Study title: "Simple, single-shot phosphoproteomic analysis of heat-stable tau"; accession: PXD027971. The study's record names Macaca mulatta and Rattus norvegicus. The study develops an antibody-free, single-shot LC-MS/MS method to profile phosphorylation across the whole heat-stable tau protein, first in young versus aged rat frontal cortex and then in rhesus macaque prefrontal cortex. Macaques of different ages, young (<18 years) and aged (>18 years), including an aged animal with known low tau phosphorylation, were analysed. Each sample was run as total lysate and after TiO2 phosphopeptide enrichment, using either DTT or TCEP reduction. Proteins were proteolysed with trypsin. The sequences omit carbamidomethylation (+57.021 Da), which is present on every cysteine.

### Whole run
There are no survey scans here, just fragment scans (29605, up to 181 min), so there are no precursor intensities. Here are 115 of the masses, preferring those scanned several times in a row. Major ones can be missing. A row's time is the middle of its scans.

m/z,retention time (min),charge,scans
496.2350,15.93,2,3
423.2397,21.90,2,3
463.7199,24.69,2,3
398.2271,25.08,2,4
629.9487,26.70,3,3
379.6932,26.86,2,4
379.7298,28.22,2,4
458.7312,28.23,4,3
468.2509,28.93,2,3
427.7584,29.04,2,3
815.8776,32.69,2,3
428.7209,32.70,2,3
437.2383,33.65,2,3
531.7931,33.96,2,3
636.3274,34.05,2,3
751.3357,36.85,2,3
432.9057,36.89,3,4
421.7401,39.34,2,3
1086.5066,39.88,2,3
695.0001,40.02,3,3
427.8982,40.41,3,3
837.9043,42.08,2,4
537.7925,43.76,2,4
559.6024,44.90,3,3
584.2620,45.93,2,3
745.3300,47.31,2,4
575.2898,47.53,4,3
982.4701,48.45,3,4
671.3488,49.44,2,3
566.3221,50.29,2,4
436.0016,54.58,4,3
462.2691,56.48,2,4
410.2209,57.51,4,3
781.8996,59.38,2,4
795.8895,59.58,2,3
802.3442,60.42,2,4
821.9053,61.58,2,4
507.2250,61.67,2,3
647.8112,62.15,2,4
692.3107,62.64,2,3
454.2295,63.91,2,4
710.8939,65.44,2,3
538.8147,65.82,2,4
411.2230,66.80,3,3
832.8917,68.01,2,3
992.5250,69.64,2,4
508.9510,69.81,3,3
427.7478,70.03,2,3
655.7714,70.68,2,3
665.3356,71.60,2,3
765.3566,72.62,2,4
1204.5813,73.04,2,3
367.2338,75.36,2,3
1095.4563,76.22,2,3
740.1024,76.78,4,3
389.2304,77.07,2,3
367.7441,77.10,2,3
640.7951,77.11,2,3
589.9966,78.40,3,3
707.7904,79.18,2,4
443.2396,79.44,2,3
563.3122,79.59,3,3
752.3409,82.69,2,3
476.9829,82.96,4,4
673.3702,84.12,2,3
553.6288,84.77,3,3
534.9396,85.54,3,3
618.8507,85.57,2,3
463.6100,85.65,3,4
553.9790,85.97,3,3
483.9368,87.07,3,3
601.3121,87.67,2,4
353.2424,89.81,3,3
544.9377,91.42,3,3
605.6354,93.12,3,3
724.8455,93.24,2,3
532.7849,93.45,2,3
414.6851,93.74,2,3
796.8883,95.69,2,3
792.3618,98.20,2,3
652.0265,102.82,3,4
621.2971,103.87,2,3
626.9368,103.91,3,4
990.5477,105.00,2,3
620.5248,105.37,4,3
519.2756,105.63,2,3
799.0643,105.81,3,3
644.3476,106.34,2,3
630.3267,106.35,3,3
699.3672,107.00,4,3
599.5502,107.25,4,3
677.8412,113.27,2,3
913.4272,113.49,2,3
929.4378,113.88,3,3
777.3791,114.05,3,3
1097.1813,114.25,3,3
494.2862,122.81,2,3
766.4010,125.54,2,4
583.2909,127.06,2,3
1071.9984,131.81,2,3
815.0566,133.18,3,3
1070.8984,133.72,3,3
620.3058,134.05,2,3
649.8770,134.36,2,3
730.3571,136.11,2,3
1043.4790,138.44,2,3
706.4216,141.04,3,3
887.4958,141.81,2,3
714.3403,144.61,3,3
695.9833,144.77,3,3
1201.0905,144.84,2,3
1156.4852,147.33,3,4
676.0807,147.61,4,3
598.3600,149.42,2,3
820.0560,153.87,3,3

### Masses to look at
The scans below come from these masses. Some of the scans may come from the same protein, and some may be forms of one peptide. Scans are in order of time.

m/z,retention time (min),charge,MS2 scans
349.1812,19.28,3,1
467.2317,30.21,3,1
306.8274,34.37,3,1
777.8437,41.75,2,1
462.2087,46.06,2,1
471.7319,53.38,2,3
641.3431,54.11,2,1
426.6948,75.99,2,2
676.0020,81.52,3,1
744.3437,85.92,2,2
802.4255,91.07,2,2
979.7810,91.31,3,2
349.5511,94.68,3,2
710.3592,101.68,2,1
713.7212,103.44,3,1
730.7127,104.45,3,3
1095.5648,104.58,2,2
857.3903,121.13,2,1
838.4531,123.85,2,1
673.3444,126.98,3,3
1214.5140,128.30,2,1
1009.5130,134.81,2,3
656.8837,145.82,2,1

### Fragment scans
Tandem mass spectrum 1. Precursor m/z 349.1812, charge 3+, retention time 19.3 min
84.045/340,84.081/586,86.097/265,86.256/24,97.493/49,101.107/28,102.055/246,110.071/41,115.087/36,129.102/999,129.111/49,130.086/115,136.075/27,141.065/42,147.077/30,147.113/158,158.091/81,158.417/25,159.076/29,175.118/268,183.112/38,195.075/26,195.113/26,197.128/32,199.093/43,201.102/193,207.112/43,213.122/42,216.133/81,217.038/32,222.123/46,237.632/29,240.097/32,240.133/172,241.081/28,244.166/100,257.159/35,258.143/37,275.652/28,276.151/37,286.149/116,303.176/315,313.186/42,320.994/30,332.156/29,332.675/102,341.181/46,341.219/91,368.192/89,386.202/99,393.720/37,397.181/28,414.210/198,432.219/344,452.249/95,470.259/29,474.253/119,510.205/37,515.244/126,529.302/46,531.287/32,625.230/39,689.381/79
Interpreted peaks: 175.118 y1+; 303.176 y2+; 432.219 y3+; 531.287 y4+; 257.159 b2+; 386.202 b3+; 515.244 b4+; 158.091 y1-NH3+; 286.149 y2-NH3+; 414.210 y3-H2O+; 240.133 b2-NH3+; 368.192 b3-H2O+; 101.107 a1+; 84.045 immonium E-H2O; 84.081 immonium K-NH3; 102.055 immonium E
Leading candidate: KQEEVEQR - 99%
Source protein: Protein preY, mitochondrial (EGK_15914, A0A8J8XDQ7)

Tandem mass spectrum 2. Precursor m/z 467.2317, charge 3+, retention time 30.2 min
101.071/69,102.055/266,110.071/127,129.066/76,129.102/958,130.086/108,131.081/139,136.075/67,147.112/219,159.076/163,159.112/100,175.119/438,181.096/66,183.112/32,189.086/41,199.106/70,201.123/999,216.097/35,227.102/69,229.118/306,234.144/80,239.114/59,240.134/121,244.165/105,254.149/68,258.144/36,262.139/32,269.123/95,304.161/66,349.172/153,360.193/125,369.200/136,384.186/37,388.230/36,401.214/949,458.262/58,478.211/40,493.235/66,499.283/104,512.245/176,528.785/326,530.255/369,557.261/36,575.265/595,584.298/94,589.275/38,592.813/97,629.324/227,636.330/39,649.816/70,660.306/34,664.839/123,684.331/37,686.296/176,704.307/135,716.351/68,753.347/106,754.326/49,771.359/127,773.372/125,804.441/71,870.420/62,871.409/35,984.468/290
Interpreted peaks: 175.119 y1+; 304.161 y2+; 401.214 y3+; 530.255 y4+; 629.324 y5+; 716.351 y6+; 773.372 y7+; 984.468 y9+; 649.816 y12++; 159.076 b2+; 684.331 b7+; 771.359 b8+; 870.420 b9+; 384.186 y3-NH3+; 512.245 y4-H2O+; 753.347 b8-H2O+; 754.326 b8-NH3+; 131.081 a2+; 269.123 internal PNG; 102.055 immonium E
Leading candidate: TGEKPNGSVEPER - 99%
Source protein: Secretogranin-2 (SCG2, F6ZTY9)

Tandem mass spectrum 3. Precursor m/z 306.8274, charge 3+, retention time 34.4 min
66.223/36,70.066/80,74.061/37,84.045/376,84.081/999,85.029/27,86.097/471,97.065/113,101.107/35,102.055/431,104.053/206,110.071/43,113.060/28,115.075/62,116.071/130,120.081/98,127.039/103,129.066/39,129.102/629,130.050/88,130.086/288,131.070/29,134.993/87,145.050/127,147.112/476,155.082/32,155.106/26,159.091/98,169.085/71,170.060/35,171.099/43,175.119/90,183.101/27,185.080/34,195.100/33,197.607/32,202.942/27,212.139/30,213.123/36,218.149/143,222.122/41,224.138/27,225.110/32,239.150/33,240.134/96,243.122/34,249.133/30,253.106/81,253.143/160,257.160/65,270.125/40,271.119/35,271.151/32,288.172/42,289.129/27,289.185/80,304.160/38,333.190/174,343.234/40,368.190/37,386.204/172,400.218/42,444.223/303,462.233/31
Interpreted peaks: 147.112 y1+; 74.061 y1++; 333.190 y2+; 462.233 y3+; 257.160 b2+; 386.204 b3+; 129.102 y1-H2O+; 130.086 y1-NH3+; 444.223 y3-H2O+; 239.150 b2-H2O+; 240.134 b2-NH3+; 120.081 b2-H2O++; 368.190 b3-H2O+; 101.107 a1+; 84.045 immonium E-H2O; 84.081 immonium K-NH3; 102.055 immonium E; 159.091 immonium W
Leading candidate: KQEAEWK - 99%
Source protein: Clathrin light chain (CLTA, A0A1D5RAM5)

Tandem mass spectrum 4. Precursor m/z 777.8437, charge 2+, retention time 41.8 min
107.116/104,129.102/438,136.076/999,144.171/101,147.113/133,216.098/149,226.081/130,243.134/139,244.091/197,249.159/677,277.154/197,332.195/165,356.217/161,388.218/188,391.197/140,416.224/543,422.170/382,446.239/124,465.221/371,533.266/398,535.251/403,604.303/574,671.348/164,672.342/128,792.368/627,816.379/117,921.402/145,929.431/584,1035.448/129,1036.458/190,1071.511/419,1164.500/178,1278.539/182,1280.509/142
Interpreted peaks: 147.113 y1+; 332.195 y3+; 446.239 y4+; 533.266 y5+; 604.303 y6+; 792.368 y8+; 921.402 y9+; 1035.448 y10+; 1164.500 y11+; 1278.539 y12+; 277.154 b2+; 391.197 b3+; 129.102 y1-H2O+; 249.159 a2+; 216.098 internal NE-CO; 226.081 internal NE-H2O; 244.091 internal NE; 136.076 immonium Y
Leading candidate: LYNENEGMASNQGK - 99%
Source protein: Transcription elongation factor A like 4 (TCEAL4, F6WKV6)

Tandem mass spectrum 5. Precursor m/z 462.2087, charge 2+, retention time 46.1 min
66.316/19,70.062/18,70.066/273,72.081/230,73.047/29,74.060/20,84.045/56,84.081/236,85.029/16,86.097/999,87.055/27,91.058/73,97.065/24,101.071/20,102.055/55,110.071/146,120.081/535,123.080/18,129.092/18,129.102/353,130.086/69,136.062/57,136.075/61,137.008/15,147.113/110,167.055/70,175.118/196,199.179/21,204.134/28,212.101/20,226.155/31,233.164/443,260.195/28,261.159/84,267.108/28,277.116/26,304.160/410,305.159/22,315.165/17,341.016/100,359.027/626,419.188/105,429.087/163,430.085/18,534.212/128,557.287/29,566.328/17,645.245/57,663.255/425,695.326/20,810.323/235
Interpreted peaks: 175.118 y1+; 304.160 y2+; 419.188 y3+; 534.212 y4+; 663.255 y5+; 810.323 y6+; 261.159 b2+; 645.245 y5-H2O+; 233.164 a2+; 277.116 internal FE; 84.045 immonium E-H2O; 86.097 immonium L/I; 102.055 immonium E; 120.081 immonium F
Leading candidate: LFEDDER - 99%
Source protein: PALM2 and AKAP2 fusion (PALM2AKAP2, F7C0F7)

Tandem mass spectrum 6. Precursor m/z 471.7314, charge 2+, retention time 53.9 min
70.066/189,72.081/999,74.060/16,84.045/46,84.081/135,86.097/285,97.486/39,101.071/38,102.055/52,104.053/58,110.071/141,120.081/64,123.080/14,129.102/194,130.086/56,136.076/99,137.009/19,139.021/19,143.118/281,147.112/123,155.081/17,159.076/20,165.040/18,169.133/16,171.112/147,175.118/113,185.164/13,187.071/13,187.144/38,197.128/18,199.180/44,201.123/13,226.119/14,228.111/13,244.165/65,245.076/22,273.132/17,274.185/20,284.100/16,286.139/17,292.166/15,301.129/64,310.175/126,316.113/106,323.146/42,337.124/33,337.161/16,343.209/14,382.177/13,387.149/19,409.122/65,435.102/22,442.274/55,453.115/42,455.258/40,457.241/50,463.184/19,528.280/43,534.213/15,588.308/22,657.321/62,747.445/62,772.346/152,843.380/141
Interpreted peaks: 147.112 y1+; 310.175 y2+; 457.241 y3+; 528.280 y4+; 657.321 y5+; 772.346 y6+; 843.380 y7+; 171.112 b2+; 286.139 b3+; 129.102 y1-H2O+; 130.086 y1-NH3+; 292.166 y2-H2O+; 143.118 a2+; 159.076 internal AD-CO; 187.071 internal AD; 245.076 internal DE; 316.113 internal ADE; 382.177 internal AFY; 387.149 internal ADEA; 463.184 internal DEAF; 72.081 immonium V; 84.045 immonium E-H2O; 84.081 immonium K-NH3; 102.055 immonium E; 120.081 immonium F; 136.076 immonium Y
Leading candidate: VADEAFYK - 99%
Source protein: Clathrin light chain (CLTA, A0A1D5RAM5)

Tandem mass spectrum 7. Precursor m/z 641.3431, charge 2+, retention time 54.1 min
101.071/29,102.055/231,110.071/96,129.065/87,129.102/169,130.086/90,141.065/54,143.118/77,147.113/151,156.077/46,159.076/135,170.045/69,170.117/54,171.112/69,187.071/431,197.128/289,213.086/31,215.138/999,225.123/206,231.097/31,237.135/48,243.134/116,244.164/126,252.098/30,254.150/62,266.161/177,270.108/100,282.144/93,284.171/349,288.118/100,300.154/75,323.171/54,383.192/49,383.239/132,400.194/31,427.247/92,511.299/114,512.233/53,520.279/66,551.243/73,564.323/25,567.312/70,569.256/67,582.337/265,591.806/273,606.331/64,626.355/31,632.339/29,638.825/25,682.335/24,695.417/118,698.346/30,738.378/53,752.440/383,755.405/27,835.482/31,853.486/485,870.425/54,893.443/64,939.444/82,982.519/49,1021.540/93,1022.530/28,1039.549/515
Interpreted peaks: 147.113 y1+; 284.171 y2+; 383.239 y3+; 511.299 y4+; 582.337 y5+; 695.417 y6+; 752.440 y7+; 853.486 y8+; 427.247 y8++; 1039.549 y10+; 520.279 y10++; 243.134 b2+; 300.154 b3+; 129.102 y1-H2O+; 130.086 y1-NH3+; 266.161 y2-H2O+; 835.482 y8-H2O+; 1021.540 y10-H2O+; 1022.530 y10-NH3+; 225.123 b2-H2O+; 282.144 b3-H2O+; 512.233 b5-H2O+; 569.256 b6-H2O+; 682.335 b7-H2O+; 102.055 a1+; 215.138 a2+; 632.339 precursor-H2O++; 141.065 internal TG-H2O; 143.118 internal IG-CO; 159.076 internal TG; 171.112 internal IG; 187.071 internal GE; 213.086 internal ET-H2O; 231.097 internal ET; 237.135 internal VH; 270.108 internal GET-H2O; 288.118 internal GET; 101.071 immonium Q; 110.071 immonium H
Leading candidate: EIGETGLAQVHK - 99%
Source protein: Neurocan core protein (NCAN, A0A5F7ZUP0)

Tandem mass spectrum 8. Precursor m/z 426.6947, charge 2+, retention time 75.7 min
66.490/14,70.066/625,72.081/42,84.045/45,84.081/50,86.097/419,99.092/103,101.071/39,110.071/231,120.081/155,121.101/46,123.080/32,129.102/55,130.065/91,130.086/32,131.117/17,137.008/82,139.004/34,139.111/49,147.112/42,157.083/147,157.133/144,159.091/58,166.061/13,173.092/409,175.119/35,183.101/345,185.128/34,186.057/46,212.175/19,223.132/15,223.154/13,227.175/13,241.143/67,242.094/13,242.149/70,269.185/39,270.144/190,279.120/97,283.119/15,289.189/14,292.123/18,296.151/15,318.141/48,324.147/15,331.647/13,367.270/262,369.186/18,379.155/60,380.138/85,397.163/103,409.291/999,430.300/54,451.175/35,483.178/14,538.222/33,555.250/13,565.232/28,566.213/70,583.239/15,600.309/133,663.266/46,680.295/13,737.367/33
Interpreted peaks: 173.092 y2+; 270.144 y3+; 397.163 b3+; 583.239 b4+; 292.123 b4++; 680.295 b5+; 242.094 b2-H2O+; 379.155 b3-H2O+; 380.138 b3-NH3+; 565.232 b4-H2O+; 566.213 b4-NH3+; 283.119 b4-H2O++; 663.266 b5-NH3+; 331.647 b5-H2O++; 101.071 a1+; 555.250 a4+; 70.066 immonium P; 84.045 immonium Q-NH3; 110.071 immonium H; 159.091 immonium W
Leading candidate: QMHWPPG - 75%
Source protein: Histidine triad nucleotide-binding protein 1 (HINT1, F6R248), if the peptide is right

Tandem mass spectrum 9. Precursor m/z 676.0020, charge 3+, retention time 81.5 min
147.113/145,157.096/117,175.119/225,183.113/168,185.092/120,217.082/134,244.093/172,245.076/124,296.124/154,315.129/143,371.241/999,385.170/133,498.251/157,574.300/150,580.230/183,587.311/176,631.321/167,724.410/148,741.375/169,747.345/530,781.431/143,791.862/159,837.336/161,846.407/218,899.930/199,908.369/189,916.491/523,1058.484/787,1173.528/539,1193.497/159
Interpreted peaks: 175.119 y1+; 371.241 y3+; 587.311 y5+; 747.345 y6+; 846.407 y7+; 1058.484 y9+; 1173.528 y10+; 899.930 y16++; 631.321 b13-H2O++; 157.096 internal PS-CO; 185.092 internal PS; 217.082 internal SE; 385.170 internal PSEA; 498.251 internal PSEAL
Leading candidate: GAVPSEALKDPDVCTDPVR - 90%
Source protein: Large ribosomal subunit protein mL54 (MRPL54, I2CY71)

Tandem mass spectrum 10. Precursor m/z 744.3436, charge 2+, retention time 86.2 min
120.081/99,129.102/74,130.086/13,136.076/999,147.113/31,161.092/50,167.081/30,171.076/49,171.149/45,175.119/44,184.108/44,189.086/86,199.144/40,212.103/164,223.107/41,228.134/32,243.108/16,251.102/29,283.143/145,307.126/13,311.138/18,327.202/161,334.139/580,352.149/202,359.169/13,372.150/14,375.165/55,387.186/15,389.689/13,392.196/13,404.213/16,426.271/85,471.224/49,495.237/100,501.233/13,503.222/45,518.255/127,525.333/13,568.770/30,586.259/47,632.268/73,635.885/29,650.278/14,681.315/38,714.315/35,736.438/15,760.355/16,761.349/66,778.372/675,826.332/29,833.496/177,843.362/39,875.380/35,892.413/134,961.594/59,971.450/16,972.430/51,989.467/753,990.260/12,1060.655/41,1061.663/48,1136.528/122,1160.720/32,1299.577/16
Interpreted peaks: 147.113 y1+; 404.213 y3+; 518.255 y4+; 681.315 y5+; 778.372 y6+; 389.689 y6++; 892.413 y7+; 989.467 y8+; 495.237 y8++; 1136.528 y9+; 568.770 y9++; 189.086 b2+; 352.149 b3+; 129.102 y1-H2O+; 130.086 y1-NH3+; 387.186 y3-NH3+; 501.233 y4-NH3+; 760.355 y6-H2O+; 761.349 y6-NH3+; 875.380 y7-NH3+; 971.450 y8-H2O+; 972.430 y8-NH3+; 171.076 b2-H2O+; 334.139 b3-H2O+; 161.092 a2+; 184.108 internal PN-CO; 212.103 internal PN; 223.107 internal SY-CO; 243.108 internal NQ; 251.102 internal SY; 283.143 internal YF-CO; 311.138 internal YF; 359.169 internal FPN; 372.150 internal NQE; 375.165 internal NPY; 503.222 internal PYNQ; 586.259 internal PNPYN; 632.268 internal PYNQE; 714.315 internal PNPYNQ; 120.081 immonium F; 136.076 immonium Y
Leading candidate: TSYFPNPYNQEK - 99%
Source protein: Secretogranin-2 (SCG2, F6ZTY9)

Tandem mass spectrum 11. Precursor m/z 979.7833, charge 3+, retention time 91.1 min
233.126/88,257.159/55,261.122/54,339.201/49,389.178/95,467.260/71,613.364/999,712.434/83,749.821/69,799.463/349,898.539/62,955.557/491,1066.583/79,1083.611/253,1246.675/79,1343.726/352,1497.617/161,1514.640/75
Interpreted peaks: 613.364 y5+; 712.434 y6+; 799.463 y7+; 898.539 y8+; 955.557 y9+; 1083.611 y10+; 1246.675 y11+; 1343.726 y12+; 257.159 y2-H2O+; 1066.583 y10-NH3+; 233.126 internal PY-CO; 261.122 internal PY; 339.201 internal PLQ; 389.178 internal PYQ; 467.260 internal PLQQ
Leading candidate: QQAHKEESS[Phospho]PDYNPYQGVSVPLQQK - 70%; alternatively QQAHKEES[Phospho]SPDYNPYQGVSVPLQQK - 15%
The fragments leave the site open.
Source protein: Secretogranin-2 (SCG2, F6ZTY9)

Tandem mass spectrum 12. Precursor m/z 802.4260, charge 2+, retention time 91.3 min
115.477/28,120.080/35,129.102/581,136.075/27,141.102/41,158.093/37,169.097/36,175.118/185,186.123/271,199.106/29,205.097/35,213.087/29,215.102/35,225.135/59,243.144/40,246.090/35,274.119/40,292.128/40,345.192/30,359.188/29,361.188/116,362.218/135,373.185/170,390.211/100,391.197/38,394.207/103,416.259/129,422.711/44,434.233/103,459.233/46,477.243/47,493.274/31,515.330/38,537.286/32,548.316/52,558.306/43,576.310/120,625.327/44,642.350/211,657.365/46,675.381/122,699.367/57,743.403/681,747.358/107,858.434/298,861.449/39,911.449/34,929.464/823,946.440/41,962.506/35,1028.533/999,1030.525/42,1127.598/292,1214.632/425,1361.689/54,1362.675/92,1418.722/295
Interpreted peaks: 175.118 y1+; 416.259 y3+; 642.350 y5+; 743.403 y6+; 858.434 y7+; 929.464 y8+; 1028.533 y9+; 1127.598 y10+; 1214.632 y11+; 1361.689 y12+; 1418.722 y13+; 186.123 b2+; 243.144 b3+; 390.211 b4+; 477.243 b5+; 576.310 b6+; 675.381 b7+; 861.449 b9+; 158.093 y1-NH3+; 625.327 y5-NH3+; 911.449 y8-H2O+; 169.097 b2-NH3+; 225.135 b3-H2O+; 373.185 b4-NH3+; 459.233 b5-H2O+; 558.306 b6-H2O+; 657.365 b7-H2O+; 422.711 b9-NH3++; 362.218 a4+; 548.316 a6+; 199.106 internal TP; 205.097 internal GF; 274.119 internal GFS-H2O; 292.128 internal GFS; 391.197 internal GFSV; 120.080 immonium F
Leading candidate: GKGFSVVADTPELQR - 99%
Source protein: LIM and SH3 domain protein 1 (LASP1, F7CPT5)

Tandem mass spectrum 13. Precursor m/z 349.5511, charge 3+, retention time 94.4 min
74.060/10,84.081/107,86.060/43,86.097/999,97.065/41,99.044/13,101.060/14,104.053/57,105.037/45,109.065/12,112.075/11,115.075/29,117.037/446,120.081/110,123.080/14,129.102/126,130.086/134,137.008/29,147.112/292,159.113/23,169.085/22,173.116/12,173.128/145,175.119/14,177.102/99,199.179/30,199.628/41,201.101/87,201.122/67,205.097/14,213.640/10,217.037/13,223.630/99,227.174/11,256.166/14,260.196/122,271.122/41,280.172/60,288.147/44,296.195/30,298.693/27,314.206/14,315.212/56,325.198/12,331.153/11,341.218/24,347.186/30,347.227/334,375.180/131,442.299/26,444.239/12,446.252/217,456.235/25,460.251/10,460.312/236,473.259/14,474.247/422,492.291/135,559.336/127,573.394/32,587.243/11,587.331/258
Interpreted peaks: 147.112 y1+; 74.060 y1++; 260.196 y2+; 347.227 y3+; 460.312 y4+; 573.394 y5+; 288.147 b2+; 375.180 b3+; 474.247 b4+; 587.331 b5+; 129.102 y1-H2O+; 130.086 y1-NH3+; 442.299 y4-H2O+; 271.122 b2-NH3+; 456.235 b4-H2O+; 347.186 a3+; 446.252 a4+; 559.336 a5+; 173.128 internal IS-CO; 199.179 internal LI-CO; 201.122 internal IS; 227.174 internal LI; 296.195 internal LIS-H2O; 314.206 internal LIS; 84.081 immonium K-NH3; 86.097 immonium L/I; 104.053 immonium M
Leading candidate: MRSVLISLK - 99%
Source protein: Clathrin light chain (CLTA, A0A1D5RAM5)

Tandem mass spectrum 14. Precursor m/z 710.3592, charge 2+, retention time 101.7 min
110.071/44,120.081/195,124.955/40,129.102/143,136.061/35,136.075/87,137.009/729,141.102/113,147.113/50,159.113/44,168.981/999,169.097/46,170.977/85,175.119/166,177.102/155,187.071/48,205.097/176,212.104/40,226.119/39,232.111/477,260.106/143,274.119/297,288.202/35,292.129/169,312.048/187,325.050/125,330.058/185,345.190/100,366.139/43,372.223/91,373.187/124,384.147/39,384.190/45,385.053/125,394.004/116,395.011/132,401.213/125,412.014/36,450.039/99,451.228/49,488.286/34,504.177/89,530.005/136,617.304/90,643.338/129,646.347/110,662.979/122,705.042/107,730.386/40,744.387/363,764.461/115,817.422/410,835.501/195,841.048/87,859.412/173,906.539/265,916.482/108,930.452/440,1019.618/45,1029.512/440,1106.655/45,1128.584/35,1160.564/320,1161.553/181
Interpreted peaks: 175.119 y1+; 643.338 y5+; 744.387 y6+; 859.412 y7+; 930.452 y8+; 1029.512 y9+; 1128.584 y10+; 205.097 b2+; 292.129 b3+; 274.119 b3-H2O+; 373.187 b4-H2O+; 177.102 a2+; 120.081 immonium F
Leading candidate: GFSVVADTPELQ[Deamidated]R - 95%
Source protein: LIM and SH3 domain protein 1 (LASP1, F7CPT5)

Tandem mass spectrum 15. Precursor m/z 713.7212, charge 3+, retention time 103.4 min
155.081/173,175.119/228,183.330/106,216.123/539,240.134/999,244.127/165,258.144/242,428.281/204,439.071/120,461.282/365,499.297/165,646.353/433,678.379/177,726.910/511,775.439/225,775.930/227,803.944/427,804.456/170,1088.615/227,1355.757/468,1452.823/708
Interpreted peaks: 461.282 y4+; 1088.615 y10+; 1355.757 y13+; 678.379 y13++; 1452.823 y14+; 726.910 y14++; 775.439 y15++; 803.944 y16++; 258.144 b3+; 240.134 b3-H2O+; 155.081 internal GP
Leading candidate: GTVLCGPPPAVENASLIGTRK as its M+2 isotope - 90%
Source protein: Neurocan core protein (NCAN, A0A5F7ZUP0)

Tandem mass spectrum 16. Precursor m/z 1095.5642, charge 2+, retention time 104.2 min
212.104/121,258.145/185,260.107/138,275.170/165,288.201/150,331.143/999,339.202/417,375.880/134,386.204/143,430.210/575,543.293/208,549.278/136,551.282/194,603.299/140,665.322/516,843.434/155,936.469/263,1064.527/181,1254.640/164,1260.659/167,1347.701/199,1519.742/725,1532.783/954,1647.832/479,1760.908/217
Interpreted peaks: 275.170 y2+; 551.282 y4+; 665.322 y5+; 936.469 y8+; 1064.527 y9+; 1260.659 y11+; 1347.701 y12+; 1519.742 y14+; 1647.832 y15+; 1760.908 y16+; 331.143 b3+; 430.210 b4+; 543.293 b5+; 843.434 b8+; 1254.640 b12+; 258.145 y2-NH3+; 386.204 y3-H2O+; 260.107 internal VC
Leading candidate: AVCVLKGDSPVQGTINFEQK - 99%
Source protein: Superoxide dismutase [Cu-Zn] (SOD1, Q8HXQ0)

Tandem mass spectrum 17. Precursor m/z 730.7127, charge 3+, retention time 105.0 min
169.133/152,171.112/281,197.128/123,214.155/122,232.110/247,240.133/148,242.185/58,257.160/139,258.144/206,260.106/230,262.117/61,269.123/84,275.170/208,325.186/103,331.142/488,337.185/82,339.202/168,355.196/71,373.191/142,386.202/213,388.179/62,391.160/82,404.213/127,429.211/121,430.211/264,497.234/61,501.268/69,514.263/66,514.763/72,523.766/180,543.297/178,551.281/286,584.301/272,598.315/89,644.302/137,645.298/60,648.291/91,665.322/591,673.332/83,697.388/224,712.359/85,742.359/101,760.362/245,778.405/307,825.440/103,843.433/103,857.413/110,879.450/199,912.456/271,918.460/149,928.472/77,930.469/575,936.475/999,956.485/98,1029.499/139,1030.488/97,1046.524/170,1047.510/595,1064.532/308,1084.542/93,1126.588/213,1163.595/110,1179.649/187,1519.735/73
Same neutral mass as scan 16, at another charge. The peaks in common include scan 16's b5+, b8+, y2+, y4+, y5+, y8+, y9+ and y14+.
Interpreted peaks: 275.170 y2+; 404.213 y3+; 551.281 y4+; 665.322 y5+; 778.405 y6+; 879.450 y7+; 936.475 y8+; 1064.532 y9+; 1163.595 y10+; 1519.735 y14+; 171.112 b2+; 331.142 b3+; 430.211 b4+; 543.297 b5+; 843.433 b8+; 930.469 b9+; 514.263 b10++; 1126.588 b11+; 257.160 y2-H2O+; 258.144 y2-NH3+; 386.202 y3-H2O+; 648.291 y5-NH3+; 918.460 y8-H2O+; 1046.524 y9-H2O+; 1047.510 y9-NH3+; 523.766 y9-H2O++; 912.456 b9-H2O+; 169.133 internal PV-CO; 197.128 internal PV; 232.110 internal VC-CO; 242.185 internal LK; 260.106 internal VC; 262.117 internal NF; 325.186 internal PVQ; 373.191 internal CVL; 388.179 internal KGDS; 391.160 internal NFE; 514.763 b10++ M+1
Leading candidate: AVCVLKGDSPVQGTINFEQK - 99%
Source protein: Superoxide dismutase [Cu-Zn] (SOD1, Q8HXQ0)

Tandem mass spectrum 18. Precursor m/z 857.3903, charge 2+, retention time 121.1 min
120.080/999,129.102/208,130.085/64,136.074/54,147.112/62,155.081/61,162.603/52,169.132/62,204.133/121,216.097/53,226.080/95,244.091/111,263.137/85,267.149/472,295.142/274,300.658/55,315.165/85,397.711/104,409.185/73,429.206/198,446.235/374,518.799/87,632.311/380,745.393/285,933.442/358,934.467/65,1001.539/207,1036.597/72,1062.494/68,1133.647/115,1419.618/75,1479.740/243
Interpreted peaks: 147.112 y1+; 204.133 y2+; 446.235 y4+; 632.311 y5+; 745.393 y6+; 1062.494 y9+; 1419.618 y12+; 295.142 b2+; 409.185 b3+; 129.102 y1-H2O+; 130.085 y1-NH3+; 315.165 y3-NH3+; 429.206 y4-NH3+; 267.149 a2+; 216.097 internal NE-CO; 226.080 internal NE-H2O; 244.091 internal NE; 120.080 immonium F
Leading candidate: FFNENEGMLWNQGK - 99%
Source protein: a variant or close relative of Transcription elongation factor A like 4 (TCEAL4, F6WKV6)

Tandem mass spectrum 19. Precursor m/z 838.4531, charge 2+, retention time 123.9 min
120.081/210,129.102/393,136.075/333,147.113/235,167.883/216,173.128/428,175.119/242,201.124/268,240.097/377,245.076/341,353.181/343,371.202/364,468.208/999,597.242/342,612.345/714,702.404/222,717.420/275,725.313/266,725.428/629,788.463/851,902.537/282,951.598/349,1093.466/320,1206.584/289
Interpreted peaks: 147.113 y1+; 371.202 y3+; 612.345 y5+; 725.428 y6+; 951.598 y8+; 240.097 b2+; 353.181 b3+; 468.208 b4+; 725.313 b6+; 129.102 y1-H2O+; 245.076 internal DE
Leading candidate: [Gln->pyro-Glu]-QQLDEQILLLQHSK - 99%
Source protein: PALM2 and AKAP2 fusion (PALM2AKAP2, F7C0F7)

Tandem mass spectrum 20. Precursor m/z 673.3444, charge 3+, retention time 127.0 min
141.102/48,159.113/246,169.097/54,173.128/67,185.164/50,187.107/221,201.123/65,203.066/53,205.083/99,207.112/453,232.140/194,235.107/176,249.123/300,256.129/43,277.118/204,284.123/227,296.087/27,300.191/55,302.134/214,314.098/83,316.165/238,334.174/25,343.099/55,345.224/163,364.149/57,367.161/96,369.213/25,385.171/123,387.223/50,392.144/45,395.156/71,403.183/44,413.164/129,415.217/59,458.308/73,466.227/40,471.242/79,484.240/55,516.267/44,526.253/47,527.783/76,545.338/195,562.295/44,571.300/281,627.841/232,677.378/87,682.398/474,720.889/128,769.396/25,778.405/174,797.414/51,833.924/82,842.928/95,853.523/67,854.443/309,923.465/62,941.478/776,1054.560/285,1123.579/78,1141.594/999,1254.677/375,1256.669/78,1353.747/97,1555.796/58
Interpreted peaks: 232.140 y2+; 345.224 y3+; 458.308 y4+; 545.338 y5+; 682.398 y6+; 854.443 y8+; 941.478 y9+; 471.242 y9++; 1054.560 y10+; 527.783 y10++; 1141.594 y11+; 571.300 y11++; 1254.677 y12+; 627.841 y12++; 1353.747 y13+; 677.378 y13++; 720.889 y14++; 1555.796 y15+; 778.405 y15++; 842.928 y16++; 187.107 b2+; 334.174 b3+; 923.465 y9-H2O+; 1123.579 y11-H2O+; 562.295 y11-H2O++; 769.396 y15-H2O++; 833.924 y16-H2O++; 169.097 b2-H2O+; 316.165 b3-H2O+; 159.113 a2+; 173.128 internal IS-CO; 201.123 internal IS; 203.066 internal DS; 207.112 internal SF-CO; 235.107 internal SF; 249.123 internal FE-CO; 277.118 internal FE; 284.123 internal DSV-H2O; 300.191 internal SVI; 302.134 internal DSV; 364.149 internal SFE; 387.223 internal SVIS; 392.144 internal FED; 415.217 internal DSVI
Leading candidate: VSFEDSVISLSGDHSIIGR - 99%
Source protein: Superoxide dismutase [Cu-Zn] (SOD1, Q8HXQ0)

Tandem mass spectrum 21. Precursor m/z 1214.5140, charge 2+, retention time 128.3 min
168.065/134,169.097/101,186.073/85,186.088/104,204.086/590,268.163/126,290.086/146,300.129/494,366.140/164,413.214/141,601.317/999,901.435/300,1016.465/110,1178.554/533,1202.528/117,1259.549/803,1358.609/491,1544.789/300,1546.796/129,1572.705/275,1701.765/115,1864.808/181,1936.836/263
Interpreted peaks: 601.317 y5+; 901.435 y7+; 1016.465 y8+; 1202.528 y10+; 1259.549 y11+; 1358.609 y12+; 1572.705 y14+; 1701.765 y15+; 186.088 b2+; 300.129 b3+; 413.214 b4+
Leading candidate: ANNIAY[Phospho]EDVVGGEDWNPVEEK - 90%
Source protein: Secretogranin-2 (SCG2, F6ZTY9)

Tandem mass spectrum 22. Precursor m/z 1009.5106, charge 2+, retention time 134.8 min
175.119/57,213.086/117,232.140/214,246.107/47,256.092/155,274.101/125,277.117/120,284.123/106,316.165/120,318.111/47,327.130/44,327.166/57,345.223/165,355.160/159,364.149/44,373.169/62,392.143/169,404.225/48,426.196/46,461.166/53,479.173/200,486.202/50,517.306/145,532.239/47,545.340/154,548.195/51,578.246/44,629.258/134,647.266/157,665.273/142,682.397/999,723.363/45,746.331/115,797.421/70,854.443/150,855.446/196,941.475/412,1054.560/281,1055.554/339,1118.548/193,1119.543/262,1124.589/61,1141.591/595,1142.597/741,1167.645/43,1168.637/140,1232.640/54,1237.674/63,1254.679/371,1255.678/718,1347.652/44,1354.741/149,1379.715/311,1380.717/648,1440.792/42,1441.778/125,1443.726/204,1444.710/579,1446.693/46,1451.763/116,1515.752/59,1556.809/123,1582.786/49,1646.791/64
Same neutral mass as scan 20, at another charge, but 8 min later. Shared peaks include scan 20's y3+, y5+, y6+, y8+, y9+, y10+, y11+ and y12+.
Interpreted peaks: 175.119 y1+; 232.140 y2+; 345.223 y3+; 545.340 y5+; 682.397 y6+; 797.421 y7+; 854.443 y8+; 941.475 y9+; 1054.560 y10+; 1141.591 y11+; 1254.679 y12+; 1440.792 y14+; 578.246 b5+; 665.273 b6+; 316.165 b3-H2O+; 647.266 b6-H2O+; 746.331 b7-H2O+; 364.149 internal SFE; 373.169 internal LSGD; 392.143 internal FED; 479.173 internal SFED; 1142.597 y11+ M+1
Leading candidate: VSFEDSVISLSGDHSIIGR - 99%
Source protein: Superoxide dismutase [Cu-Zn] (SOD1, Q8HXQ0)

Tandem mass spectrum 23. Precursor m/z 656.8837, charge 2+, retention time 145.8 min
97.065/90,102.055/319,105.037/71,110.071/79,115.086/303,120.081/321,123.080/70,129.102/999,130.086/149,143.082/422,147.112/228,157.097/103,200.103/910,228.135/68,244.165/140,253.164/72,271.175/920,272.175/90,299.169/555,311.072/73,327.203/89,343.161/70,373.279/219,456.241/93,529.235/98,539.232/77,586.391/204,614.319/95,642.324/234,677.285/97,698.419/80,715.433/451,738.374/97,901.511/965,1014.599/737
Interpreted peaks: 147.112 y1+; 373.279 y3+; 586.391 y5+; 715.433 y6+; 901.511 y7+; 1014.599 y8+; 143.082 b2+; 200.103 b3+; 299.169 b4+; 129.102 y1-H2O+; 130.086 y1-NH3+; 115.086 a2+; 271.175 a4+; 157.097 internal GV; 228.135 internal AGV; 327.203 internal NVL; 343.161 internal ENV; 456.241 internal ENVL; 529.235 internal WENV; 102.055 immonium E
Leading candidate: AAGVIWENVLLK - 99%
Source protein: a variant or close relative of PALM2 and AKAP2 fusion (PALM2AKAP2, F7C0F7)

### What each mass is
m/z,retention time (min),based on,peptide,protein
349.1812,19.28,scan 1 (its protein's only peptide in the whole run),KQEEVEQR,"Protein preY, mitochondrial (A0A8J8XDQ7) (rests on one peptide)"
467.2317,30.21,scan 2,TGEKPNGSVEPER,SCG2
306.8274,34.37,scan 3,KQEAEWK,CLTA
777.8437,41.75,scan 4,LYNENEGMASNQGK,TCEAL4
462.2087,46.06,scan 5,LFEDDER,PALM2AKAP2
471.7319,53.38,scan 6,VADEAFYK,CLTA
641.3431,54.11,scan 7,EIGETGLAQVHK,NCAN
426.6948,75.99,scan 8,QMHWPPG (uncertain),"HINT1, if the peptide is right"
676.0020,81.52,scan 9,GAVPSEALKDPDVCTDPVR,MRPL54
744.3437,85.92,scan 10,TSYFPNPYNQEK,SCG2
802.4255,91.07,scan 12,GKGFSVVADTPELQR,LASP1
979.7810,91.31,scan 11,QQAHKEESS[Phospho]PDYNPYQGVSVPLQQK (site uncertain),SCG2
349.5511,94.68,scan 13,MRSVLISLK,CLTA
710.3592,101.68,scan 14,GFSVVADTPELQ[Deamidated]R,LASP1
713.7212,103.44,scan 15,GTVLCGPPPAVENASLIGTRK as its M+2 isotope,NCAN
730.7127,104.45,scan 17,AVCVLKGDSPVQGTINFEQK,SOD1
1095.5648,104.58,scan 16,AVCVLKGDSPVQGTINFEQK,SOD1
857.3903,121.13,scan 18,FFNENEGMLWNQGK,a variant or close relative of TCEAL4
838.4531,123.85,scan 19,[Gln->pyro-Glu]-QQLDEQILLLQHSK,PALM2AKAP2
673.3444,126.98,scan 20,VSFEDSVISLSGDHSIIGR,SOD1
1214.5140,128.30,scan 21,ANNIAY[Phospho]EDVVGGEDWNPVEEK,SCG2
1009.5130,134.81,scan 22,VSFEDSVISLSGDHSIIGR,SOD1
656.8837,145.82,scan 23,AAGVIWENVLLK,a variant or close relative of PALM2AKAP2

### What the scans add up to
- Scans 2, 10, 11 and 21: 4 peptides of Secretogranin-2 (SCG2, F6ZTY9). These scans cover residues 67-91, 236-256, 371-383 and 450-461 of its 617 residues.
- Scans 3, 6 and 13: 3 peptides of Clathrin light chain (CLTA, A0A1D5RAM5). These scans cover residues 130-136, 163-170 and 234-242 of its 248 residues.
- Scans 4 and 18: 2 peptides of Transcription elongation factor A like 4 (TCEAL4, F6WKV6) or of its close relatives.
- Scans 5, 19 and 23: 3 peptides of PALM2 and AKAP2 fusion (PALM2AKAP2, F7C0F7) or of its close relatives.
- Scans 7 and 15: 2 peptides of Neurocan core protein (NCAN, A0A5F7ZUP0). These scans cover residues 707-718 and 1210-1230 of its 1320 residues.
- Scans 12 and 14: 2 peptides of LIM and SH3 domain protein 1 (LASP1, F7CPT5). These scans cover residues 95-109 of its 261 residues.
- Scans 16, 17, 20 and 22: 2 peptides of Superoxide dismutase [Cu-Zn] (SOD1, Q8HXQ0). These scans cover residues 5-24 and 98-116 of its 154 residues.